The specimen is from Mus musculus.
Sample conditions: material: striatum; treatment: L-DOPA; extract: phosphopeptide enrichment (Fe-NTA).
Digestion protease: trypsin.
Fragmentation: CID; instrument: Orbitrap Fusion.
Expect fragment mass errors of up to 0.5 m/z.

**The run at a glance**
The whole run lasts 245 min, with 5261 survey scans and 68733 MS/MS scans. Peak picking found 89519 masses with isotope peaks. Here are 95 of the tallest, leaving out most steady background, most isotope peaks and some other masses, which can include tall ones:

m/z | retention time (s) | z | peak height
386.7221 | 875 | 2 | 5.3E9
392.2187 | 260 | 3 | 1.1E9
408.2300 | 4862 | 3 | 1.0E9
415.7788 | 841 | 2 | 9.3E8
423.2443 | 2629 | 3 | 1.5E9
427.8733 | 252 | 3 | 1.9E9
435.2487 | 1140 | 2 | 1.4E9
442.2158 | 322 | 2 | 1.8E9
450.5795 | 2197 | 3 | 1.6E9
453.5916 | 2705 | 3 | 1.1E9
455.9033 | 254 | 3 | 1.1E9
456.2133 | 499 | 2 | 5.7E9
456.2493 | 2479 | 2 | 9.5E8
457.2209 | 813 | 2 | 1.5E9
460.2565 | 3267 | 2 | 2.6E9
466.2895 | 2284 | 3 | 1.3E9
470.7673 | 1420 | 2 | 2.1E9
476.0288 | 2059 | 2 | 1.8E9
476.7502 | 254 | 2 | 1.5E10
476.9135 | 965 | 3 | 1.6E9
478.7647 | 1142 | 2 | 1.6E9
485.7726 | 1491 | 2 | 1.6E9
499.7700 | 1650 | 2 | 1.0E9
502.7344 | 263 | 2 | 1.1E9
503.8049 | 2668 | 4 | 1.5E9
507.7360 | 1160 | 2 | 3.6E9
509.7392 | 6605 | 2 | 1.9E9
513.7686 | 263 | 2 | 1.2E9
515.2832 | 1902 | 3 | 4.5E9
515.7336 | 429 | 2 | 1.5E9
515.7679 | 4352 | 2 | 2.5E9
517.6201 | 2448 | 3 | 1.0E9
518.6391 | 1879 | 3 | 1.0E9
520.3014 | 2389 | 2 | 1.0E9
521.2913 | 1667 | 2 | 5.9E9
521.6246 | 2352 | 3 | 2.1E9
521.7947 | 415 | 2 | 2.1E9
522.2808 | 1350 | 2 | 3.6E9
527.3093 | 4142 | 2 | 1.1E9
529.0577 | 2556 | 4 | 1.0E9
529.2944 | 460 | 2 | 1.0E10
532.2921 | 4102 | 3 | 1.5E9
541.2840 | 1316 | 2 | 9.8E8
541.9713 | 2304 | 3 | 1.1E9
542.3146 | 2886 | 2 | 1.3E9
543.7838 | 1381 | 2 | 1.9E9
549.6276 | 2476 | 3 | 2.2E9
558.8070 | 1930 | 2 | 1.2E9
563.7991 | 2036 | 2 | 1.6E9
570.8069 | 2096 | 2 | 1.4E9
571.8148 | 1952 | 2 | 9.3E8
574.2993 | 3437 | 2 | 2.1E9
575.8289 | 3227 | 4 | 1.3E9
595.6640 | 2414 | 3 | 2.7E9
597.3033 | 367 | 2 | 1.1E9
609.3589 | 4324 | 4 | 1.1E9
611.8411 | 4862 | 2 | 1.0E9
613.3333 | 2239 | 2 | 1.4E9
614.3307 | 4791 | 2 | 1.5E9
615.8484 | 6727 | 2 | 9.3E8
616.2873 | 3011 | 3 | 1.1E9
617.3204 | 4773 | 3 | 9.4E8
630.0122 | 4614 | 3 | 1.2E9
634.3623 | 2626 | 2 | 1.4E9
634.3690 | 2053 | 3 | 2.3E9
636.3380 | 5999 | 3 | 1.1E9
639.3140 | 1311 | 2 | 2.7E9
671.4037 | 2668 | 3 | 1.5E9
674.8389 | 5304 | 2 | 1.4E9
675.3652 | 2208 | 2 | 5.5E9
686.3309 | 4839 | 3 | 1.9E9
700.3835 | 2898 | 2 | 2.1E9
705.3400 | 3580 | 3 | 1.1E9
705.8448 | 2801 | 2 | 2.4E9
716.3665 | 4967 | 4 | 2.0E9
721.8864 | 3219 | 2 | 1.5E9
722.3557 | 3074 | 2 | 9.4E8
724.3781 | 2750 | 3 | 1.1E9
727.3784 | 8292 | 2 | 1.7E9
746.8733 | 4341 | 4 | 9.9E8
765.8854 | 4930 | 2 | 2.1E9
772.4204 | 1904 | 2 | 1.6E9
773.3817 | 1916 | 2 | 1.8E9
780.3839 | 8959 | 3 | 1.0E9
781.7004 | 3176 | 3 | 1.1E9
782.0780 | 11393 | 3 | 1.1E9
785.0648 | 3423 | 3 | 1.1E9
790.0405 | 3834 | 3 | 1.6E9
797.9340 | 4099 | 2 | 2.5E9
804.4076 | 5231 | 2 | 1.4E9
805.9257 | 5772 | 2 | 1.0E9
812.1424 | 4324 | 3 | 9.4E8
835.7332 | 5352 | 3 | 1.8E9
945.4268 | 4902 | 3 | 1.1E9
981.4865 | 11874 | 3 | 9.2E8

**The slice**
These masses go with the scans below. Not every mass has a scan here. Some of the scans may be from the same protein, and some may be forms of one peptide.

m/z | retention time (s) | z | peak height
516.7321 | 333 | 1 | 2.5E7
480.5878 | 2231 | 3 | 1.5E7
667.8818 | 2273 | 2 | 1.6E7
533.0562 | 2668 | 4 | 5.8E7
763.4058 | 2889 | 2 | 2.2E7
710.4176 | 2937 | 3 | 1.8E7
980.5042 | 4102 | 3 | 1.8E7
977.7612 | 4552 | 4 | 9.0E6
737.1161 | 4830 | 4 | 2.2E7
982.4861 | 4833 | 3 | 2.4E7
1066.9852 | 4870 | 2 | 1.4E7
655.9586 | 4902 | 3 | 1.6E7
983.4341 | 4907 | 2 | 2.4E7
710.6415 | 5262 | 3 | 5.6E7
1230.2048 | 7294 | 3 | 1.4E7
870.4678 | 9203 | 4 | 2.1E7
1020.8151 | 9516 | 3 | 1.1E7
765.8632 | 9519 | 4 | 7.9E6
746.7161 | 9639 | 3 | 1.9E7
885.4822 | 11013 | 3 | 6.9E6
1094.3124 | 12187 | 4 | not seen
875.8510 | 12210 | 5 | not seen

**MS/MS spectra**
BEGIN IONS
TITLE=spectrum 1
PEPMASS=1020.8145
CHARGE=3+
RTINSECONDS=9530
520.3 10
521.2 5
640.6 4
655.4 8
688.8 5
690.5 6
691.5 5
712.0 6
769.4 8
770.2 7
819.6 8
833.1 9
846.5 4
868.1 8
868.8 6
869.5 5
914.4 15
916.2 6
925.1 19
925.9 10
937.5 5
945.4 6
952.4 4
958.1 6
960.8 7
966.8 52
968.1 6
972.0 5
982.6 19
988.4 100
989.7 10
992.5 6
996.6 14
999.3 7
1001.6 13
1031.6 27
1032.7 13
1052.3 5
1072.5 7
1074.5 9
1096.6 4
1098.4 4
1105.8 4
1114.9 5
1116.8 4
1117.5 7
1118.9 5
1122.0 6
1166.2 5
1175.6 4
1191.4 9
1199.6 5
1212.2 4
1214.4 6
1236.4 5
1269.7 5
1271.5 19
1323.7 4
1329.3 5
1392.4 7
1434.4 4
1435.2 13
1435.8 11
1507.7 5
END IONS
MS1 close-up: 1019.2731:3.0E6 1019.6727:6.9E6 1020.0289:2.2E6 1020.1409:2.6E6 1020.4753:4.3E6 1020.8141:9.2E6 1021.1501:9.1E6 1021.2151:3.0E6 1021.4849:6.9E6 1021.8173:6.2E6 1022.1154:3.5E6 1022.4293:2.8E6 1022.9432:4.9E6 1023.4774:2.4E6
Candidate: (+229.16)-AALANEDC(+57.02)PHIDQALT(+79.97)PDEGLPFTR
P(correct): 99%
Peak labels:
520.3,y4
769.4,b12^2+
819.6,y7
833.1,b13^2+
914.4,b7
925.1,b15^2+
966.8,b16-98^2+
988.4,precursor-98^3+
1031.6,y9
1032.7,y9 isotope
1072.5,b18-98^2+
1074.5,b8
1271.5,b21^2+
1507.7,y13-17

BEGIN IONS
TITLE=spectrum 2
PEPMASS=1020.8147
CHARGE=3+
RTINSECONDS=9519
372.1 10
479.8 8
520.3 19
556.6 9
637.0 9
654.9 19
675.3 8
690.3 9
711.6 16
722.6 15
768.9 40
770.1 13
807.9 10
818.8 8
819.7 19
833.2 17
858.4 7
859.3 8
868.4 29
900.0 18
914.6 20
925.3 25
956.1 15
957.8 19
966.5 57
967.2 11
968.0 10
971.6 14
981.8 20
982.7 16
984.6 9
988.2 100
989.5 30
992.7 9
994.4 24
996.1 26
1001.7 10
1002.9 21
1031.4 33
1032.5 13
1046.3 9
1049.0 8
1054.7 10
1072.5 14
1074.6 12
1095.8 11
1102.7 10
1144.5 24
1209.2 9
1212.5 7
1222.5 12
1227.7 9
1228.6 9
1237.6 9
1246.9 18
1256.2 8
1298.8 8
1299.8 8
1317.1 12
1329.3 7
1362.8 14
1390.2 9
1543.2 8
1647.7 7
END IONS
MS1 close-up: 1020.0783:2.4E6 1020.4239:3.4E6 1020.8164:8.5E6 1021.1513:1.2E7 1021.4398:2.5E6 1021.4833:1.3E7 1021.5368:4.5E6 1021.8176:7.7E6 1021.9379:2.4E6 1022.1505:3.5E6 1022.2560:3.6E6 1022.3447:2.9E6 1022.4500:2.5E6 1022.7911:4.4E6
The same precursor as scan 1 and at about the same time. Recurring here: that scan's b7, b8, b12^2+, b13^2+, b15^2+, y4, y7 and y9.
Candidate: (+229.16)-AALANEDC(+57.02)PHIDQALT(+79.97)PDEGLPFTR
P(correct): 99%
Peak labels:
372.1,b2
520.3,y4
556.6,b4
654.9,b10^2+
690.3,y6
711.6,b11^2+
768.9,b12^2+
819.7,y7
833.2,b13^2+
914.6,b7
925.3,b15^2+
966.5,b16-98^2+
988.2,precursor-98^3+
994.4,y17^2+
1031.4,y9
1032.5,y9 isotope
1072.5,b18-98^2+
1074.6,b8
1212.5,y10
1222.5,b21-98^2+
1227.7,y11-98
1228.6,y11-98 isotope
1298.8,y12-98
1647.7,b13-17

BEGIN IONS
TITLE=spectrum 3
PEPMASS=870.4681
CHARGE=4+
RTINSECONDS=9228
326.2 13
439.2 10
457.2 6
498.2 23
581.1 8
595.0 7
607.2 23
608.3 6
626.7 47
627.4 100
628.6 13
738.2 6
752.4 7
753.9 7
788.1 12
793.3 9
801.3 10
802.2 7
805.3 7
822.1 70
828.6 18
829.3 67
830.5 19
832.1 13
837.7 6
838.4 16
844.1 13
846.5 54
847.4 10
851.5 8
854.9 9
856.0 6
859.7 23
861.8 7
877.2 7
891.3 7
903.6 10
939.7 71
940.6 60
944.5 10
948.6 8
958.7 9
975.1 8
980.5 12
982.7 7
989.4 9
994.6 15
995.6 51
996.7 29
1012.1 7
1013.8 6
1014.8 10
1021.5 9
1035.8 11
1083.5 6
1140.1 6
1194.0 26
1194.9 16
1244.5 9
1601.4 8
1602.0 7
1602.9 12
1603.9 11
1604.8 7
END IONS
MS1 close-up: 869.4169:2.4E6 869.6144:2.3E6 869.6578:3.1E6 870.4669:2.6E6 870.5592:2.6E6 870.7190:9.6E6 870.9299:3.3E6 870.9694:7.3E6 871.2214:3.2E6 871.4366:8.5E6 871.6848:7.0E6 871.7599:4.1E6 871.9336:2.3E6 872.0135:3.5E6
Candidate: no reliable match

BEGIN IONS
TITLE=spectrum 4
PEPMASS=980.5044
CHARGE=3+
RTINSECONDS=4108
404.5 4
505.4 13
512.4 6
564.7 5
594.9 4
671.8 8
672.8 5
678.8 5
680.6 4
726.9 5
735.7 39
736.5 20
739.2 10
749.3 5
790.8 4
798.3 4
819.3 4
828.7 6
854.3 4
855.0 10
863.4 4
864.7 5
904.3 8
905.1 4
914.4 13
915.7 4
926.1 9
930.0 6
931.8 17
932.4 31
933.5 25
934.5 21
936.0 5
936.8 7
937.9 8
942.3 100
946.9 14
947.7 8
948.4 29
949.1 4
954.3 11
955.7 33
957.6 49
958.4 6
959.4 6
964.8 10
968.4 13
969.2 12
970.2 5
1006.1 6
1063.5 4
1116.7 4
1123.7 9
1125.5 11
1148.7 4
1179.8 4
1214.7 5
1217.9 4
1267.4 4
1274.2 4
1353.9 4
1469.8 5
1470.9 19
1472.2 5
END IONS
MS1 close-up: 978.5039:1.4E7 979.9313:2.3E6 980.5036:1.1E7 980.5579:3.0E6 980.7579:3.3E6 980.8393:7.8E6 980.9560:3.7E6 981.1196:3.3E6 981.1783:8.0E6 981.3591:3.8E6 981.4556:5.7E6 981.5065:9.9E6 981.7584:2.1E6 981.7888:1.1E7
Candidate: (+229.16)-DK(+229.16)TPVQSQQPS(+79.97)ATTPSGADEK(+229.16)
P(correct): 60%
Close rivals: (+229.16)-DK(+229.16)TPVQSQQPSATT(+79.97)PSGADEK(+229.16), 20%; (+229.16)-DK(+229.16)TPVQSQQPSAT(+79.97)TPSGADEK(+229.16), 15%
Peak labels, assuming the first:
505.4,y2
735.7,y12^2+
819.3,b11-98^2+
863.4,y14^2+
905.1,b13-98^2+
932.4,y7
954.3,b13^2+
955.7,b14-98^2+
1125.5,b17^2+
1214.7,b7
1469.8,y12
1470.9,b9

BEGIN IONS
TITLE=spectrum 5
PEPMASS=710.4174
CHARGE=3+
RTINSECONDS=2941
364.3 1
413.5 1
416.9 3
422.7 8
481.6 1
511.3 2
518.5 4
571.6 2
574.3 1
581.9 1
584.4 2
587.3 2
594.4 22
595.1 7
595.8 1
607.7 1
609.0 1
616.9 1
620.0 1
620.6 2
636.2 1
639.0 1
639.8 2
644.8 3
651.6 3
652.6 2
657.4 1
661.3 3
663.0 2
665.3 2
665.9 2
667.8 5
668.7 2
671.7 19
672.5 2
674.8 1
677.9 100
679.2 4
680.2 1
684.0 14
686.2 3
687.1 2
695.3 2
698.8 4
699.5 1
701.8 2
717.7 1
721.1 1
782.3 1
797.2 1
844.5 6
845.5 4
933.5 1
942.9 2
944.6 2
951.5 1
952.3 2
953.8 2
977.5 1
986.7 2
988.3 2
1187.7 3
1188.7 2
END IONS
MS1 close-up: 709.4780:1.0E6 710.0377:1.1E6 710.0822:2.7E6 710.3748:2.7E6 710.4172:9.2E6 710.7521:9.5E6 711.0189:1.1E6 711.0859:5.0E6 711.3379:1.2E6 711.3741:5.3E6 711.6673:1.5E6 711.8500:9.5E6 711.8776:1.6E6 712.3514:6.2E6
Candidate: (+229.16)-K(+229.16)SST(+79.97)PEEVK(+229.16)K(+229.16)
P(correct): 65%
Close rivals: (+229.16)-K(+229.16)SS(+79.97)TPEEVK(+229.16)K(+229.16), 25%; (+229.16)-K(+229.16)S(+79.97)STPEEVK(+229.16)K(+229.16), 10%
Peak labels, assuming the first:
416.9,y3^2+
422.7,b4-98^2+
587.3,b1
594.4,y6^2+
677.9,precursor-98^3+
698.8,b8^2+
844.5,b4-98
845.5,b4-98 isotope
1187.7,y6
1188.7,y6 isotope

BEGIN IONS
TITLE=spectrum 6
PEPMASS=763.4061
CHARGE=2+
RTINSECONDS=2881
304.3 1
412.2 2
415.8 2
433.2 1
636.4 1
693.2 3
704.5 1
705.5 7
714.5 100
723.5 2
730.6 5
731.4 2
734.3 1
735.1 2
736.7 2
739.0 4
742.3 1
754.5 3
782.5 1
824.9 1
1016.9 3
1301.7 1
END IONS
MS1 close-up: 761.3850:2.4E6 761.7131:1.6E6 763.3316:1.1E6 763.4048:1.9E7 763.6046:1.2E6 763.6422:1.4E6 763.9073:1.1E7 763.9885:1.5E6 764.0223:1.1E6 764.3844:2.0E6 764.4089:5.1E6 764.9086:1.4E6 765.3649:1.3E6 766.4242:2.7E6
Candidate: (+229.16)-IS(+79.97)PK(+229.16)EEER
P(correct): 40%
Peak labels:
304.3,y2
412.2,b2-98
714.5,precursor-98^2+
754.5,precursor-18^2+
1016.9,y6

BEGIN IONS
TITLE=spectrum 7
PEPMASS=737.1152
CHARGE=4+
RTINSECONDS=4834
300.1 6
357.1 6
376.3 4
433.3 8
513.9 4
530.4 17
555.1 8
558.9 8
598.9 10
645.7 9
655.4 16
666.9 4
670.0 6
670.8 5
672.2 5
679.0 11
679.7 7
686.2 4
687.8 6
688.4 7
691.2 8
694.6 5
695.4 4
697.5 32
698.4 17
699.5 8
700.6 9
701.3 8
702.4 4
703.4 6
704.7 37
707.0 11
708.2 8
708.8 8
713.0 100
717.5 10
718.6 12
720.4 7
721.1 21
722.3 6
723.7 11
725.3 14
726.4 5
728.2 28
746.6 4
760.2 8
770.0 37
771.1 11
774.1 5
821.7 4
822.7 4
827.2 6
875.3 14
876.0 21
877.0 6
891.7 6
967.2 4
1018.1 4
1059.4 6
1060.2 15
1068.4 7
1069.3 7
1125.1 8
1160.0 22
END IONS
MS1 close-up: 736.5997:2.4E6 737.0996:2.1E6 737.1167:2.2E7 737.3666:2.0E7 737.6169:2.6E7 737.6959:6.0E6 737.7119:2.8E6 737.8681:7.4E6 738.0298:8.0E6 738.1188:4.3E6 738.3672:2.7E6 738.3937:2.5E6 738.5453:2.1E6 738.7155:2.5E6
Candidate: (+229.16)-EHANIDAQSGSQAPNPSTTIS(+79.97)PGK(+229.16)
P(correct): 99%
Peak labels:
376.3,y1
433.3,y2
530.4,y3
655.4,y11-98^2+
691.2,y12-98^2+
697.5,y4
698.4,y4 isotope
704.7,y11^2+
713.0,precursor-98^4+
725.3,b12-18^2+
770.0,b13^2+
827.2,y15-98^2+
1018.1,b18^2+
1125.1,b20^2+
1160.0,b21-98^2+

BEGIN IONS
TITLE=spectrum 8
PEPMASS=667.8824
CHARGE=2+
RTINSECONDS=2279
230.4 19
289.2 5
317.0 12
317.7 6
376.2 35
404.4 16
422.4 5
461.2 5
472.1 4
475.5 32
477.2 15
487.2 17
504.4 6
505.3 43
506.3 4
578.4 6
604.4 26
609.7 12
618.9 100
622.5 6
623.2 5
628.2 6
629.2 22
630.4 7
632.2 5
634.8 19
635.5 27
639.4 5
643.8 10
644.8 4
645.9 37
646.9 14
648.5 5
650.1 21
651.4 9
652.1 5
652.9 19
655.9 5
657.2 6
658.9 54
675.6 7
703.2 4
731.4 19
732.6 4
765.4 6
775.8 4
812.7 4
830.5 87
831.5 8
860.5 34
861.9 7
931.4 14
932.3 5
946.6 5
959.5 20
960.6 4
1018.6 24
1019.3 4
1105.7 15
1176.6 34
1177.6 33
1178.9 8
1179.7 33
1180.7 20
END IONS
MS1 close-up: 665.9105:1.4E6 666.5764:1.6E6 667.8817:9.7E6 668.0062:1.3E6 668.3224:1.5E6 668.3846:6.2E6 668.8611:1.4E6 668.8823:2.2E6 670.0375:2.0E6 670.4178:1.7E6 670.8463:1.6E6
Candidate: (+229.16)-SSTPEEVK(+229.16)
P(correct): 95%
Peak labels:
289.2,a1
376.2,a2 or y1
404.4,b2
475.5,y2
477.2,a3
487.2,b3-18
505.3,b3
506.3,b3 isotope
604.4,y3
658.9,precursor-18^2+
731.4,b5
732.6,b5 isotope
830.5,y5
831.5,y5 isotope
860.5,b6
931.4,y6 or a7
959.5,b7
960.6,b7 isotope
1018.6,y7

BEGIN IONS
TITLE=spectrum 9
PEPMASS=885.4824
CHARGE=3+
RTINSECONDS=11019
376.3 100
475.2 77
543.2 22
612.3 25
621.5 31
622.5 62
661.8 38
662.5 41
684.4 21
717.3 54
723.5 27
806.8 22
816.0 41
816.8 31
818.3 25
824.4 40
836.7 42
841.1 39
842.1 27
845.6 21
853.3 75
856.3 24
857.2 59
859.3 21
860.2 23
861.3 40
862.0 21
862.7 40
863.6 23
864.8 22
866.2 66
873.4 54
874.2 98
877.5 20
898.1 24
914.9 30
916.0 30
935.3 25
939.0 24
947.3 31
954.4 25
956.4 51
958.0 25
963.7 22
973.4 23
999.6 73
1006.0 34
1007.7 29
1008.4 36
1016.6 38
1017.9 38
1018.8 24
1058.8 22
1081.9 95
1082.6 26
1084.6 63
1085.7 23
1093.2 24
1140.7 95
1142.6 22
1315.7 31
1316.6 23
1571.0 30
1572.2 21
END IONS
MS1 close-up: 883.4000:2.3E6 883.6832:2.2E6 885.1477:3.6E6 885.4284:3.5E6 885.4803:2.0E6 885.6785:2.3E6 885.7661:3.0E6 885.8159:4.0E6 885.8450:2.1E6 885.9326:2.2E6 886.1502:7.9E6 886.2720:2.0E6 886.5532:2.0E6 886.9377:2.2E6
Candidate: (+229.16)-EILVGDVGQTVDDPYTTFVK(+229.16)
P(correct): 90%
Peak labels:
376.3,y1
475.2,y2
612.3,b10-18^2+
621.5,b10^2+
622.5,y3
684.4,b4
723.5,y4
824.4,y5
916.0,b15^2+
1084.6,y7
1085.7,y7 isotope
1140.7,b9

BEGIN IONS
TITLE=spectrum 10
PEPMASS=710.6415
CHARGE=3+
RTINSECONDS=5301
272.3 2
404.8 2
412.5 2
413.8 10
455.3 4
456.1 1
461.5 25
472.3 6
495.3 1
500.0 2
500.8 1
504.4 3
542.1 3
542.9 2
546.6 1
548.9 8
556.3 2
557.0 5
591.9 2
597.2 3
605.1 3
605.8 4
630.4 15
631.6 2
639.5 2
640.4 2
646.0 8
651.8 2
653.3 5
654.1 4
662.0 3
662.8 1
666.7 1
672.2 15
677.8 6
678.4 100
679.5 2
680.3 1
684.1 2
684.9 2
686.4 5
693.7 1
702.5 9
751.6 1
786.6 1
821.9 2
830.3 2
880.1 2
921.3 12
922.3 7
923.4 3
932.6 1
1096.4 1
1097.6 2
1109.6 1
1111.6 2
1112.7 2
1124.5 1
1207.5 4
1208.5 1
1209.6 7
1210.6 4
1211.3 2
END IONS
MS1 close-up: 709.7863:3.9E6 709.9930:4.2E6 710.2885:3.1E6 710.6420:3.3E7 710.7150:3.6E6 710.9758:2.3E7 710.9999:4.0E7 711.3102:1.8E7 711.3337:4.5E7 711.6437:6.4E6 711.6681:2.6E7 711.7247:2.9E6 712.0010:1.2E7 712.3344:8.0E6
Candidate: (+229.16)-GRVVS(+79.97)NDDGSISYES(+79.97)R
P(correct): 50%
Close rivals: (+229.16)-GRVVS(+79.97)NDDGS(+79.97)ISYESR, 15%; (+229.16)-GRVVS(+79.97)NDDGSIS(+79.97)YESR, 15%; (+229.16)-GRVVS(+79.97)NDDGSISY(+79.97)ESR, 5%
Peak labels, assuming the first:
404.8,b5^2+
461.5,y7^2+ or b6^2+
542.1,b3
662.0,y11^2+
678.4,precursor-98^3+
830.3,b13^2+
921.3,y7
1209.6,b9
1210.6,b9 isotope

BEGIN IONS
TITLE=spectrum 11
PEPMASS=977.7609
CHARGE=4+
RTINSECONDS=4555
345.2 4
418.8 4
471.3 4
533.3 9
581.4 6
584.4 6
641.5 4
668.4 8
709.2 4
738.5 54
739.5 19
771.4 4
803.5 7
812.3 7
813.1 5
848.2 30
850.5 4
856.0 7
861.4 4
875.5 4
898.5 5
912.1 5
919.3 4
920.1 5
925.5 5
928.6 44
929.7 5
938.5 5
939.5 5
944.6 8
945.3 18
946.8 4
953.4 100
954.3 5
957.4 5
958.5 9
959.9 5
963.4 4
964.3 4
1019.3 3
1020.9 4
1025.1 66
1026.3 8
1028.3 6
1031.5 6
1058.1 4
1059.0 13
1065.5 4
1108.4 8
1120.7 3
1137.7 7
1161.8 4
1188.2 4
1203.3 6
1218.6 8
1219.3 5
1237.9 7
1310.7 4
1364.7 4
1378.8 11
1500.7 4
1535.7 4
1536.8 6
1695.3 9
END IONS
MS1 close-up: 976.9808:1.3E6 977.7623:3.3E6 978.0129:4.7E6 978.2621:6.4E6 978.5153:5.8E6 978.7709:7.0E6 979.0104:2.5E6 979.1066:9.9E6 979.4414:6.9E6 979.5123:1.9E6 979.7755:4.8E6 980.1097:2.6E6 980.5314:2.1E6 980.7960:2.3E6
Candidate: (+229.16)-REHANIDAQSGSQAPNPSTTISPGK(+229.16)S(+79.97)PPPAK(+229.16)
P(correct): 45%
Close rivals: (+229.16)-REHANIDAQSGSQAPNPSTTIS(+79.97)PGK(+229.16)SPPPAK(+229.16), 15%; (+229.16)-REHANIDAQSGSQAPNPS(+79.97)TTISPGK(+229.16)SPPPAK(+229.16), 5%; (+229.16)-REHANIDAQSGSQAPNPSTT(+79.97)ISPGK(+229.16)SPPPAK(+229.16), 5%
Peak labels, assuming the first:
533.3,b7^2+
641.5,y4
738.5,y5
739.5,y5 isotope
848.2,b14^2+
945.3,b16-17^2+
953.4,precursor-98^4+
1059.0,y16^2+
1065.5,b7
1203.3,b21^2+

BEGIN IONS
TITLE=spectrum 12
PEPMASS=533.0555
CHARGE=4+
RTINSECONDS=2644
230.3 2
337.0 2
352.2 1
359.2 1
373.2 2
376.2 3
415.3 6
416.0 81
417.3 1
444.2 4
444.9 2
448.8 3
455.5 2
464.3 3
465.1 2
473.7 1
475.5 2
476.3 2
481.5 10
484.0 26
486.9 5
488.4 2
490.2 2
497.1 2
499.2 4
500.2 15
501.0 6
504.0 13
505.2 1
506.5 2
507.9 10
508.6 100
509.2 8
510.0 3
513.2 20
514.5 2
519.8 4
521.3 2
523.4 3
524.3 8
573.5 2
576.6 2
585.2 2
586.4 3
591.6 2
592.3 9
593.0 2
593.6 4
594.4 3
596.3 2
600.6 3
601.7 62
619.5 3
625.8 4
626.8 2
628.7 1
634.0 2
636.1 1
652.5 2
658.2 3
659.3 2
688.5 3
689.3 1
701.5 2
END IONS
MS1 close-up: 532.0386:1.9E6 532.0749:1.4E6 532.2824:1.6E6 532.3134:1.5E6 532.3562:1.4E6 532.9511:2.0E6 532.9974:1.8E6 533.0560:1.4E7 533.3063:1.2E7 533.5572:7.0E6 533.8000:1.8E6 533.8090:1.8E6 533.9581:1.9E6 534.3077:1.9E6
Candidate: unassigned

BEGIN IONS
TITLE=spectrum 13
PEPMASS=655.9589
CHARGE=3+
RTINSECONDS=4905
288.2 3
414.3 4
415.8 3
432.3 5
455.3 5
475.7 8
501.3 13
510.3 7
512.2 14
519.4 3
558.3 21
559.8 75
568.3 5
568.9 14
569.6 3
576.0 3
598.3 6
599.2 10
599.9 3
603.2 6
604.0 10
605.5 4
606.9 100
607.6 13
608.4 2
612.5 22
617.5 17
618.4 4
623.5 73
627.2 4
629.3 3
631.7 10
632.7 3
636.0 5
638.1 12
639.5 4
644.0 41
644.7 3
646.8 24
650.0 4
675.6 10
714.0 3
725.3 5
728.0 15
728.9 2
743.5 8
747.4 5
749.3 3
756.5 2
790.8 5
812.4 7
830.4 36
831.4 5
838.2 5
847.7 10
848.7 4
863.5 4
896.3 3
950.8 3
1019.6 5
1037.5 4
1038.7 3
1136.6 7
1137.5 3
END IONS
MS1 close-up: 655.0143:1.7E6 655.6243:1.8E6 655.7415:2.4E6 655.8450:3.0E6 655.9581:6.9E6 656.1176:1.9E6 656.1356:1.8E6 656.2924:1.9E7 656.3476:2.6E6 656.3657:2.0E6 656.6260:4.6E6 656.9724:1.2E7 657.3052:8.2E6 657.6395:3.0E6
Candidate: (+229.16)-EQMMNSSVSSGSGS(+79.97)LR
P(correct): 95%
Peak labels:
288.2,y2
414.3,y4-98
415.8,y8^2+
455.3,y3
501.3,y5-98
512.2,y4
558.3,y6-98
559.8,b8-18^2+
568.9,b8^2+
599.2,y5
612.5,b9^2+
623.5,precursor-98^3+
646.8,b10-18^2+
725.3,y7-18
728.0,b12^2+
743.5,y7
756.5,b13^2+
830.4,y8
847.7,b15-98^2+
863.5,b5
1037.5,b7
1038.7,b7 isotope
1136.6,b8
1137.5,b8 isotope

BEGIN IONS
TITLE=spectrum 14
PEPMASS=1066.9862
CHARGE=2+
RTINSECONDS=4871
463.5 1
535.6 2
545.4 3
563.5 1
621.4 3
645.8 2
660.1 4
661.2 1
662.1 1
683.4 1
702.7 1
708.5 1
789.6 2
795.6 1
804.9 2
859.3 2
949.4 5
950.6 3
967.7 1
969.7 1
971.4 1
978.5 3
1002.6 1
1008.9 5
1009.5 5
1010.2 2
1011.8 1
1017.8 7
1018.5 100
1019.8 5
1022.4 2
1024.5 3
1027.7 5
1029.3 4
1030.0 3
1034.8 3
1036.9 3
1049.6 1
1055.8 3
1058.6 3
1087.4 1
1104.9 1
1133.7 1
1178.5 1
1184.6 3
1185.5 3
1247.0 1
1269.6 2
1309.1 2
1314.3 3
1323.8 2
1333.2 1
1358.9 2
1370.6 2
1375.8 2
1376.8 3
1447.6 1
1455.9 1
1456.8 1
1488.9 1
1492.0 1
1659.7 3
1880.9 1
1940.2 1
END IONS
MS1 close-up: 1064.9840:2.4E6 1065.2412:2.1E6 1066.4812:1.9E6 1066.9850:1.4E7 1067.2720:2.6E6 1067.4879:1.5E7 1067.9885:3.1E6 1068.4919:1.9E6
Candidate: (+229.16)-EADDES(+79.97)LDEQASASK(+229.16)
P(correct): 60%
Close rivals: (+229.16)-EADDESLDEQAS(+79.97)ASK(+229.16), 25%
Peak labels, assuming the first:
545.4,b3
621.4,y4
660.1,b4
661.2,b4 isotope
949.4,y7
971.4,b7-98
1018.5,precursor-98^2+
1184.6,b8
1375.8,y11-98
1659.7,b14-98

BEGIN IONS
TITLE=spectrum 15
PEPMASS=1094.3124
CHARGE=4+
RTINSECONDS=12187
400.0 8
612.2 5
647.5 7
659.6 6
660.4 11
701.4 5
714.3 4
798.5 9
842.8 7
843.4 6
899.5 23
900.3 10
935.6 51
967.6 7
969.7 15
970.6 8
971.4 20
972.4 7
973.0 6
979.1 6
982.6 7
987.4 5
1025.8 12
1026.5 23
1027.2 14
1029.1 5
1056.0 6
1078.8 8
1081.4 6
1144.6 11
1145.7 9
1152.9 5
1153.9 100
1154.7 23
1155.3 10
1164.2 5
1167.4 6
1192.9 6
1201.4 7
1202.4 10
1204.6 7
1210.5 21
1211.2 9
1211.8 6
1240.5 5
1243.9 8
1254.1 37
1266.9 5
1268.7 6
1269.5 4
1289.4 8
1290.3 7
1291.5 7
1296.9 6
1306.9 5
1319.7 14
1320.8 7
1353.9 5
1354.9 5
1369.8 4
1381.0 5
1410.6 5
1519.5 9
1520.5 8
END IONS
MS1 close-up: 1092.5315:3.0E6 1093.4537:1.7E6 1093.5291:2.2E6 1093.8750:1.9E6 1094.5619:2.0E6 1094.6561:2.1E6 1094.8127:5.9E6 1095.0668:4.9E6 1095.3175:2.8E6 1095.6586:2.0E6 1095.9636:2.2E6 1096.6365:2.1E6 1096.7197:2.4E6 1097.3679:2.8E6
Candidate: (+229.16)-QC(+57.02)EPVQPVTTWEIASLPSTAVTSETLPGSLS(+79.97)PPVEK(+229.16)
P(correct): 90%
Close rivals: (+229.16)-QC(+57.02)EPVQPVTTWEIASLPSTAVTSETLPGS(+79.97)LSPPVEK(+229.16), 5%
Peak labels, assuming the first:
647.5,b3
660.4,y10^2+
701.4,y4
798.5,y5
843.4,b5
899.5,b13^2+
971.4,b6
972.4,b6 isotope
1056.0,y19-98^2+
1144.6,y20-18^2+
1153.9,y20^2+
1167.4,b8
1210.5,y21^2+
1254.1,y22^2+
1268.7,b9
1269.5,b9 isotope
1289.4,y23^2+
1296.9,y24-98^2+
1319.7,y10
1320.8,y10 isotope
1369.8,b10
1519.5,b26-18^2+

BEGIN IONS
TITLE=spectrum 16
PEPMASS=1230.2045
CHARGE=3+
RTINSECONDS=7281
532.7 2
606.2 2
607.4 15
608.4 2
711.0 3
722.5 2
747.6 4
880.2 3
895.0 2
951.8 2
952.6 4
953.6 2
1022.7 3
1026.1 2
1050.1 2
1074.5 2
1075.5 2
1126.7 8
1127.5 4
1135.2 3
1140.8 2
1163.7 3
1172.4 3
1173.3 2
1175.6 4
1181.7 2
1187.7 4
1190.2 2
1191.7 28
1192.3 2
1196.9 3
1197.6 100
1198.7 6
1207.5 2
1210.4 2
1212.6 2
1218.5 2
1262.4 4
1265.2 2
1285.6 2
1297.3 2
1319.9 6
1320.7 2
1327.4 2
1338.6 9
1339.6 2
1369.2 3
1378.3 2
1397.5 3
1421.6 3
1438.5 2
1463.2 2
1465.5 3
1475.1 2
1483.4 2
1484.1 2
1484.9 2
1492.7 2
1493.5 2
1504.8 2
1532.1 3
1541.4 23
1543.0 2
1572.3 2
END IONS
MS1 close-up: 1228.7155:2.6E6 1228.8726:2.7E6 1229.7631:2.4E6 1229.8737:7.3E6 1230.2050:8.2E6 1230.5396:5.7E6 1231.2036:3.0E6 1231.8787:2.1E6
Candidate: (+229.16)-STGVSFWTQDSDENEQERQS(+79.97)DTEDGSSK(+229.16) at M+1
P(correct): 60%
Close rivals: (+229.16)-STGVSFWTQDS(+79.97)DENEQERQSDTEDGSSK(+229.16) at M+1, 10%; (+229.16)-STGVS(+79.97)FWTQDSDENEQERQSDTEDGSSK(+229.16) at M+1, 10%
Peak labels, assuming the first:
607.4,y4
608.4,y4 isotope
952.6,y7
953.6,y7 isotope
1126.7,y18-98^2+
1163.7,b18^2+
1175.6,y18^2+
1197.6,precursor-98^3+
1262.4,b20-98^2+
1319.9,b21-98^2+
1338.6,b10
1339.6,b10 isotope
1465.5,y23-98^2+
1541.4,b24^2+

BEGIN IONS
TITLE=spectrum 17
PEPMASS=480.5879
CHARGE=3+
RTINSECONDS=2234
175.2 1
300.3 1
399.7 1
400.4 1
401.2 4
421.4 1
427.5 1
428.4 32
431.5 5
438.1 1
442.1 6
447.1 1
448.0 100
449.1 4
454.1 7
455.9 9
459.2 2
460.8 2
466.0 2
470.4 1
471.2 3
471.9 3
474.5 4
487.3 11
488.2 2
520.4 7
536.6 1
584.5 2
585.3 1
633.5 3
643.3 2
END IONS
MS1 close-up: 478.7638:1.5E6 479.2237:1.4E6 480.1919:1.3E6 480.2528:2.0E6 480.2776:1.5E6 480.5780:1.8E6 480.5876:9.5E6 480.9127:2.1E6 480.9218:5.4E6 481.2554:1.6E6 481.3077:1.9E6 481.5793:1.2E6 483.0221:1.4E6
Candidate: not identified

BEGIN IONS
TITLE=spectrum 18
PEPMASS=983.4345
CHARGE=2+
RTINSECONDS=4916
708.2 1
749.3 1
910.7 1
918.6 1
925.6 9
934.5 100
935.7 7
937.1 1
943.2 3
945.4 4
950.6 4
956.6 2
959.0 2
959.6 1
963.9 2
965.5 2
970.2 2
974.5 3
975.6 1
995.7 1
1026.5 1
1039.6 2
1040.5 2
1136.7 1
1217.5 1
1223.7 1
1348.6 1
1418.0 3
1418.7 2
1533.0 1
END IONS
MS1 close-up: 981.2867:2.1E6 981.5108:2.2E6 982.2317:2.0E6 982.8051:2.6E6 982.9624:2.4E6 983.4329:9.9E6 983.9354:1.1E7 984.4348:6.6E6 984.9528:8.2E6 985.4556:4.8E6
Candidate: (+229.16)-EQMMNSSVSS(+79.97)GSGSLR
P(correct): 30%
Close rivals: (+229.16)-EQMMNSSVSSGS(+79.97)GSLR, 25%; (+229.16)-EQMMNSSVSSGSGS(+79.97)LR, 25%; (+229.16)-EQMMNSSVS(+79.97)SGSGSLR, 5%
Peak labels, assuming the first:
918.6,y10-98
934.5,precursor-98^2+
950.6,b6
974.5,precursor-18^2+

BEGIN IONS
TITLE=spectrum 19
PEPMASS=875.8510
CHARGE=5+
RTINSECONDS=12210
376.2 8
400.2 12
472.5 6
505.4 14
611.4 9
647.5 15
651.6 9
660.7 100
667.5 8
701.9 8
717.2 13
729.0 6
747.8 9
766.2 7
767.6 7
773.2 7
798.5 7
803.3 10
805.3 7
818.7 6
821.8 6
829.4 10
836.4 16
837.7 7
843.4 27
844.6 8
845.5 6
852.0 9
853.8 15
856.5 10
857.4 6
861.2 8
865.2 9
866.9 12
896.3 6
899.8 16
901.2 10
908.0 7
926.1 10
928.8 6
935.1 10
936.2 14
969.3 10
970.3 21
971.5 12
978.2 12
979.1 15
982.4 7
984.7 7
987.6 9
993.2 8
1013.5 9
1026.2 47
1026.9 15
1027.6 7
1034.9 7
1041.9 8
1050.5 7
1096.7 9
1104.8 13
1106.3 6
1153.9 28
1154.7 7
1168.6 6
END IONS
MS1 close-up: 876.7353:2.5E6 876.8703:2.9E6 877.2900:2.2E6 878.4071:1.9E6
Candidate: (+229.16)-QC(+57.02)EPVQPVTTWEIASLPSTAVTSETLPGSLS(+79.97)PPVEK(+229.16) at M+1
P(correct): 75%
Close rivals: (+229.16)-QC(+57.02)EPVQPVTTWEIASLPSTAVTSETLPGS(+79.97)LSPPVEK(+229.16) at M+1, 10%
Peak labels, assuming the first:
376.2,y1
505.4,y2
660.7,y10^2+
717.2,y11^2+
767.6,y12^2+
798.5,y5
843.4,b5
856.5,precursor-98^5+
1026.2,b16-18^2+
1050.5,b7-18
1153.9,y20^2+

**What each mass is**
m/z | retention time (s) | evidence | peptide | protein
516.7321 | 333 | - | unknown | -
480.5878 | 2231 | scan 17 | unknown | -
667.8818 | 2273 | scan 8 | (+229.16)-SSTPEEVK(+229.16) | Cfl1
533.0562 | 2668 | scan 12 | unknown | -
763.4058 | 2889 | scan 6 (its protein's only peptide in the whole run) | (+229.16)-IS(+79.97)PK(+229.16)EEER (only a guess) | Ppp1r12a, if the peptide is right (rests on one peptide)
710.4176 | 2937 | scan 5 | (+229.16)-K(+229.16)SST(+79.97)PEEVK(+229.16)K(+229.16) (site uncertain) | Cfl1
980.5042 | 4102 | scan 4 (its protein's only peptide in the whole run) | (+229.16)-DK(+229.16)TPVQSQQPS(+79.97)ATTPSGADEK(+229.16) (site uncertain) | Psmd2 (rests on one peptide)
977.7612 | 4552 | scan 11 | (+229.16)-REHANIDAQSGSQAPNPSTTISPGK(+229.16)S(+79.97)PPPAK(+229.16) (only a guess) | Sirt2, if the peptide is right
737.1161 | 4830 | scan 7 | (+229.16)-EHANIDAQSGSQAPNPSTTIS(+79.97)PGK(+229.16) | Sirt2
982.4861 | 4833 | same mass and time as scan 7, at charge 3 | (+229.16)-EHANIDAQSGSQAPNPSTTIS(+79.97)PGK(+229.16) | Sirt2
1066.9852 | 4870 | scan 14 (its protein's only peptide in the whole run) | (+229.16)-EADDES(+79.97)LDEQASASK(+229.16) (site uncertain) | Cdc42ep4 (rests on one peptide)
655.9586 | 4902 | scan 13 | (+229.16)-EQMMNSSVSSGSGS(+79.97)LR | Dlg1
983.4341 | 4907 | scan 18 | (+229.16)-EQMMNSSVSS(+79.97)GSGSLR (site uncertain) | Dlg1
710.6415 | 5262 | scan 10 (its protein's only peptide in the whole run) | (+229.16)-GRVVS(+79.97)NDDGSISYES(+79.97)R (site uncertain) | Sbno1 (rests on one peptide)
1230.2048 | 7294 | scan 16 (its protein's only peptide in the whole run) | (+229.16)-STGVSFWTQDSDENEQERQS(+79.97)DTEDGSSK(+229.16) at M+1 (uncertain) | Ppp1r12a, if the peptide is right (rests on one peptide)
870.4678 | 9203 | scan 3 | unknown | -
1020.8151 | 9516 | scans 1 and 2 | (+229.16)-AALANEDC(+57.02)PHIDQALT(+79.97)PDEGLPFTR | Kcnc1
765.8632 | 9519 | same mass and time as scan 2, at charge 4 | (+229.16)-AALANEDC(+57.02)PHIDQALT(+79.97)PDEGLPFTR | Kcnc1
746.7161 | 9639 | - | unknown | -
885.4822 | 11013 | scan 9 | (+229.16)-EILVGDVGQTVDDPYTTFVK(+229.16) | Cfl1
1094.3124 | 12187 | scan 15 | (+229.16)-QC(+57.02)EPVQPVTTWEIASLPSTAVTSETLPGSLS(+79.97)PPVEK(+229.16) (site uncertain) | Dlg1
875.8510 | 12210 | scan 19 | (+229.16)-QC(+57.02)EPVQPVTTWEIASLPSTAVTSETLPGSLS(+79.97)PPVEK(+229.16) at M+1 (site uncertain) | Dlg1

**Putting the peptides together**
- Scans 5, 8 and 9: 3 peptides of Cofilin-1 (Cfl1, P18760). These scans cover residues 22-31 and 54-73 of its 166 residues.
- Scans 13, 15, 18 and 19: 2 peptides of Disks large homolog 1 (Dlg1, Q811D0). These scans cover residues 72-107 and 562-577 of its 905 residues.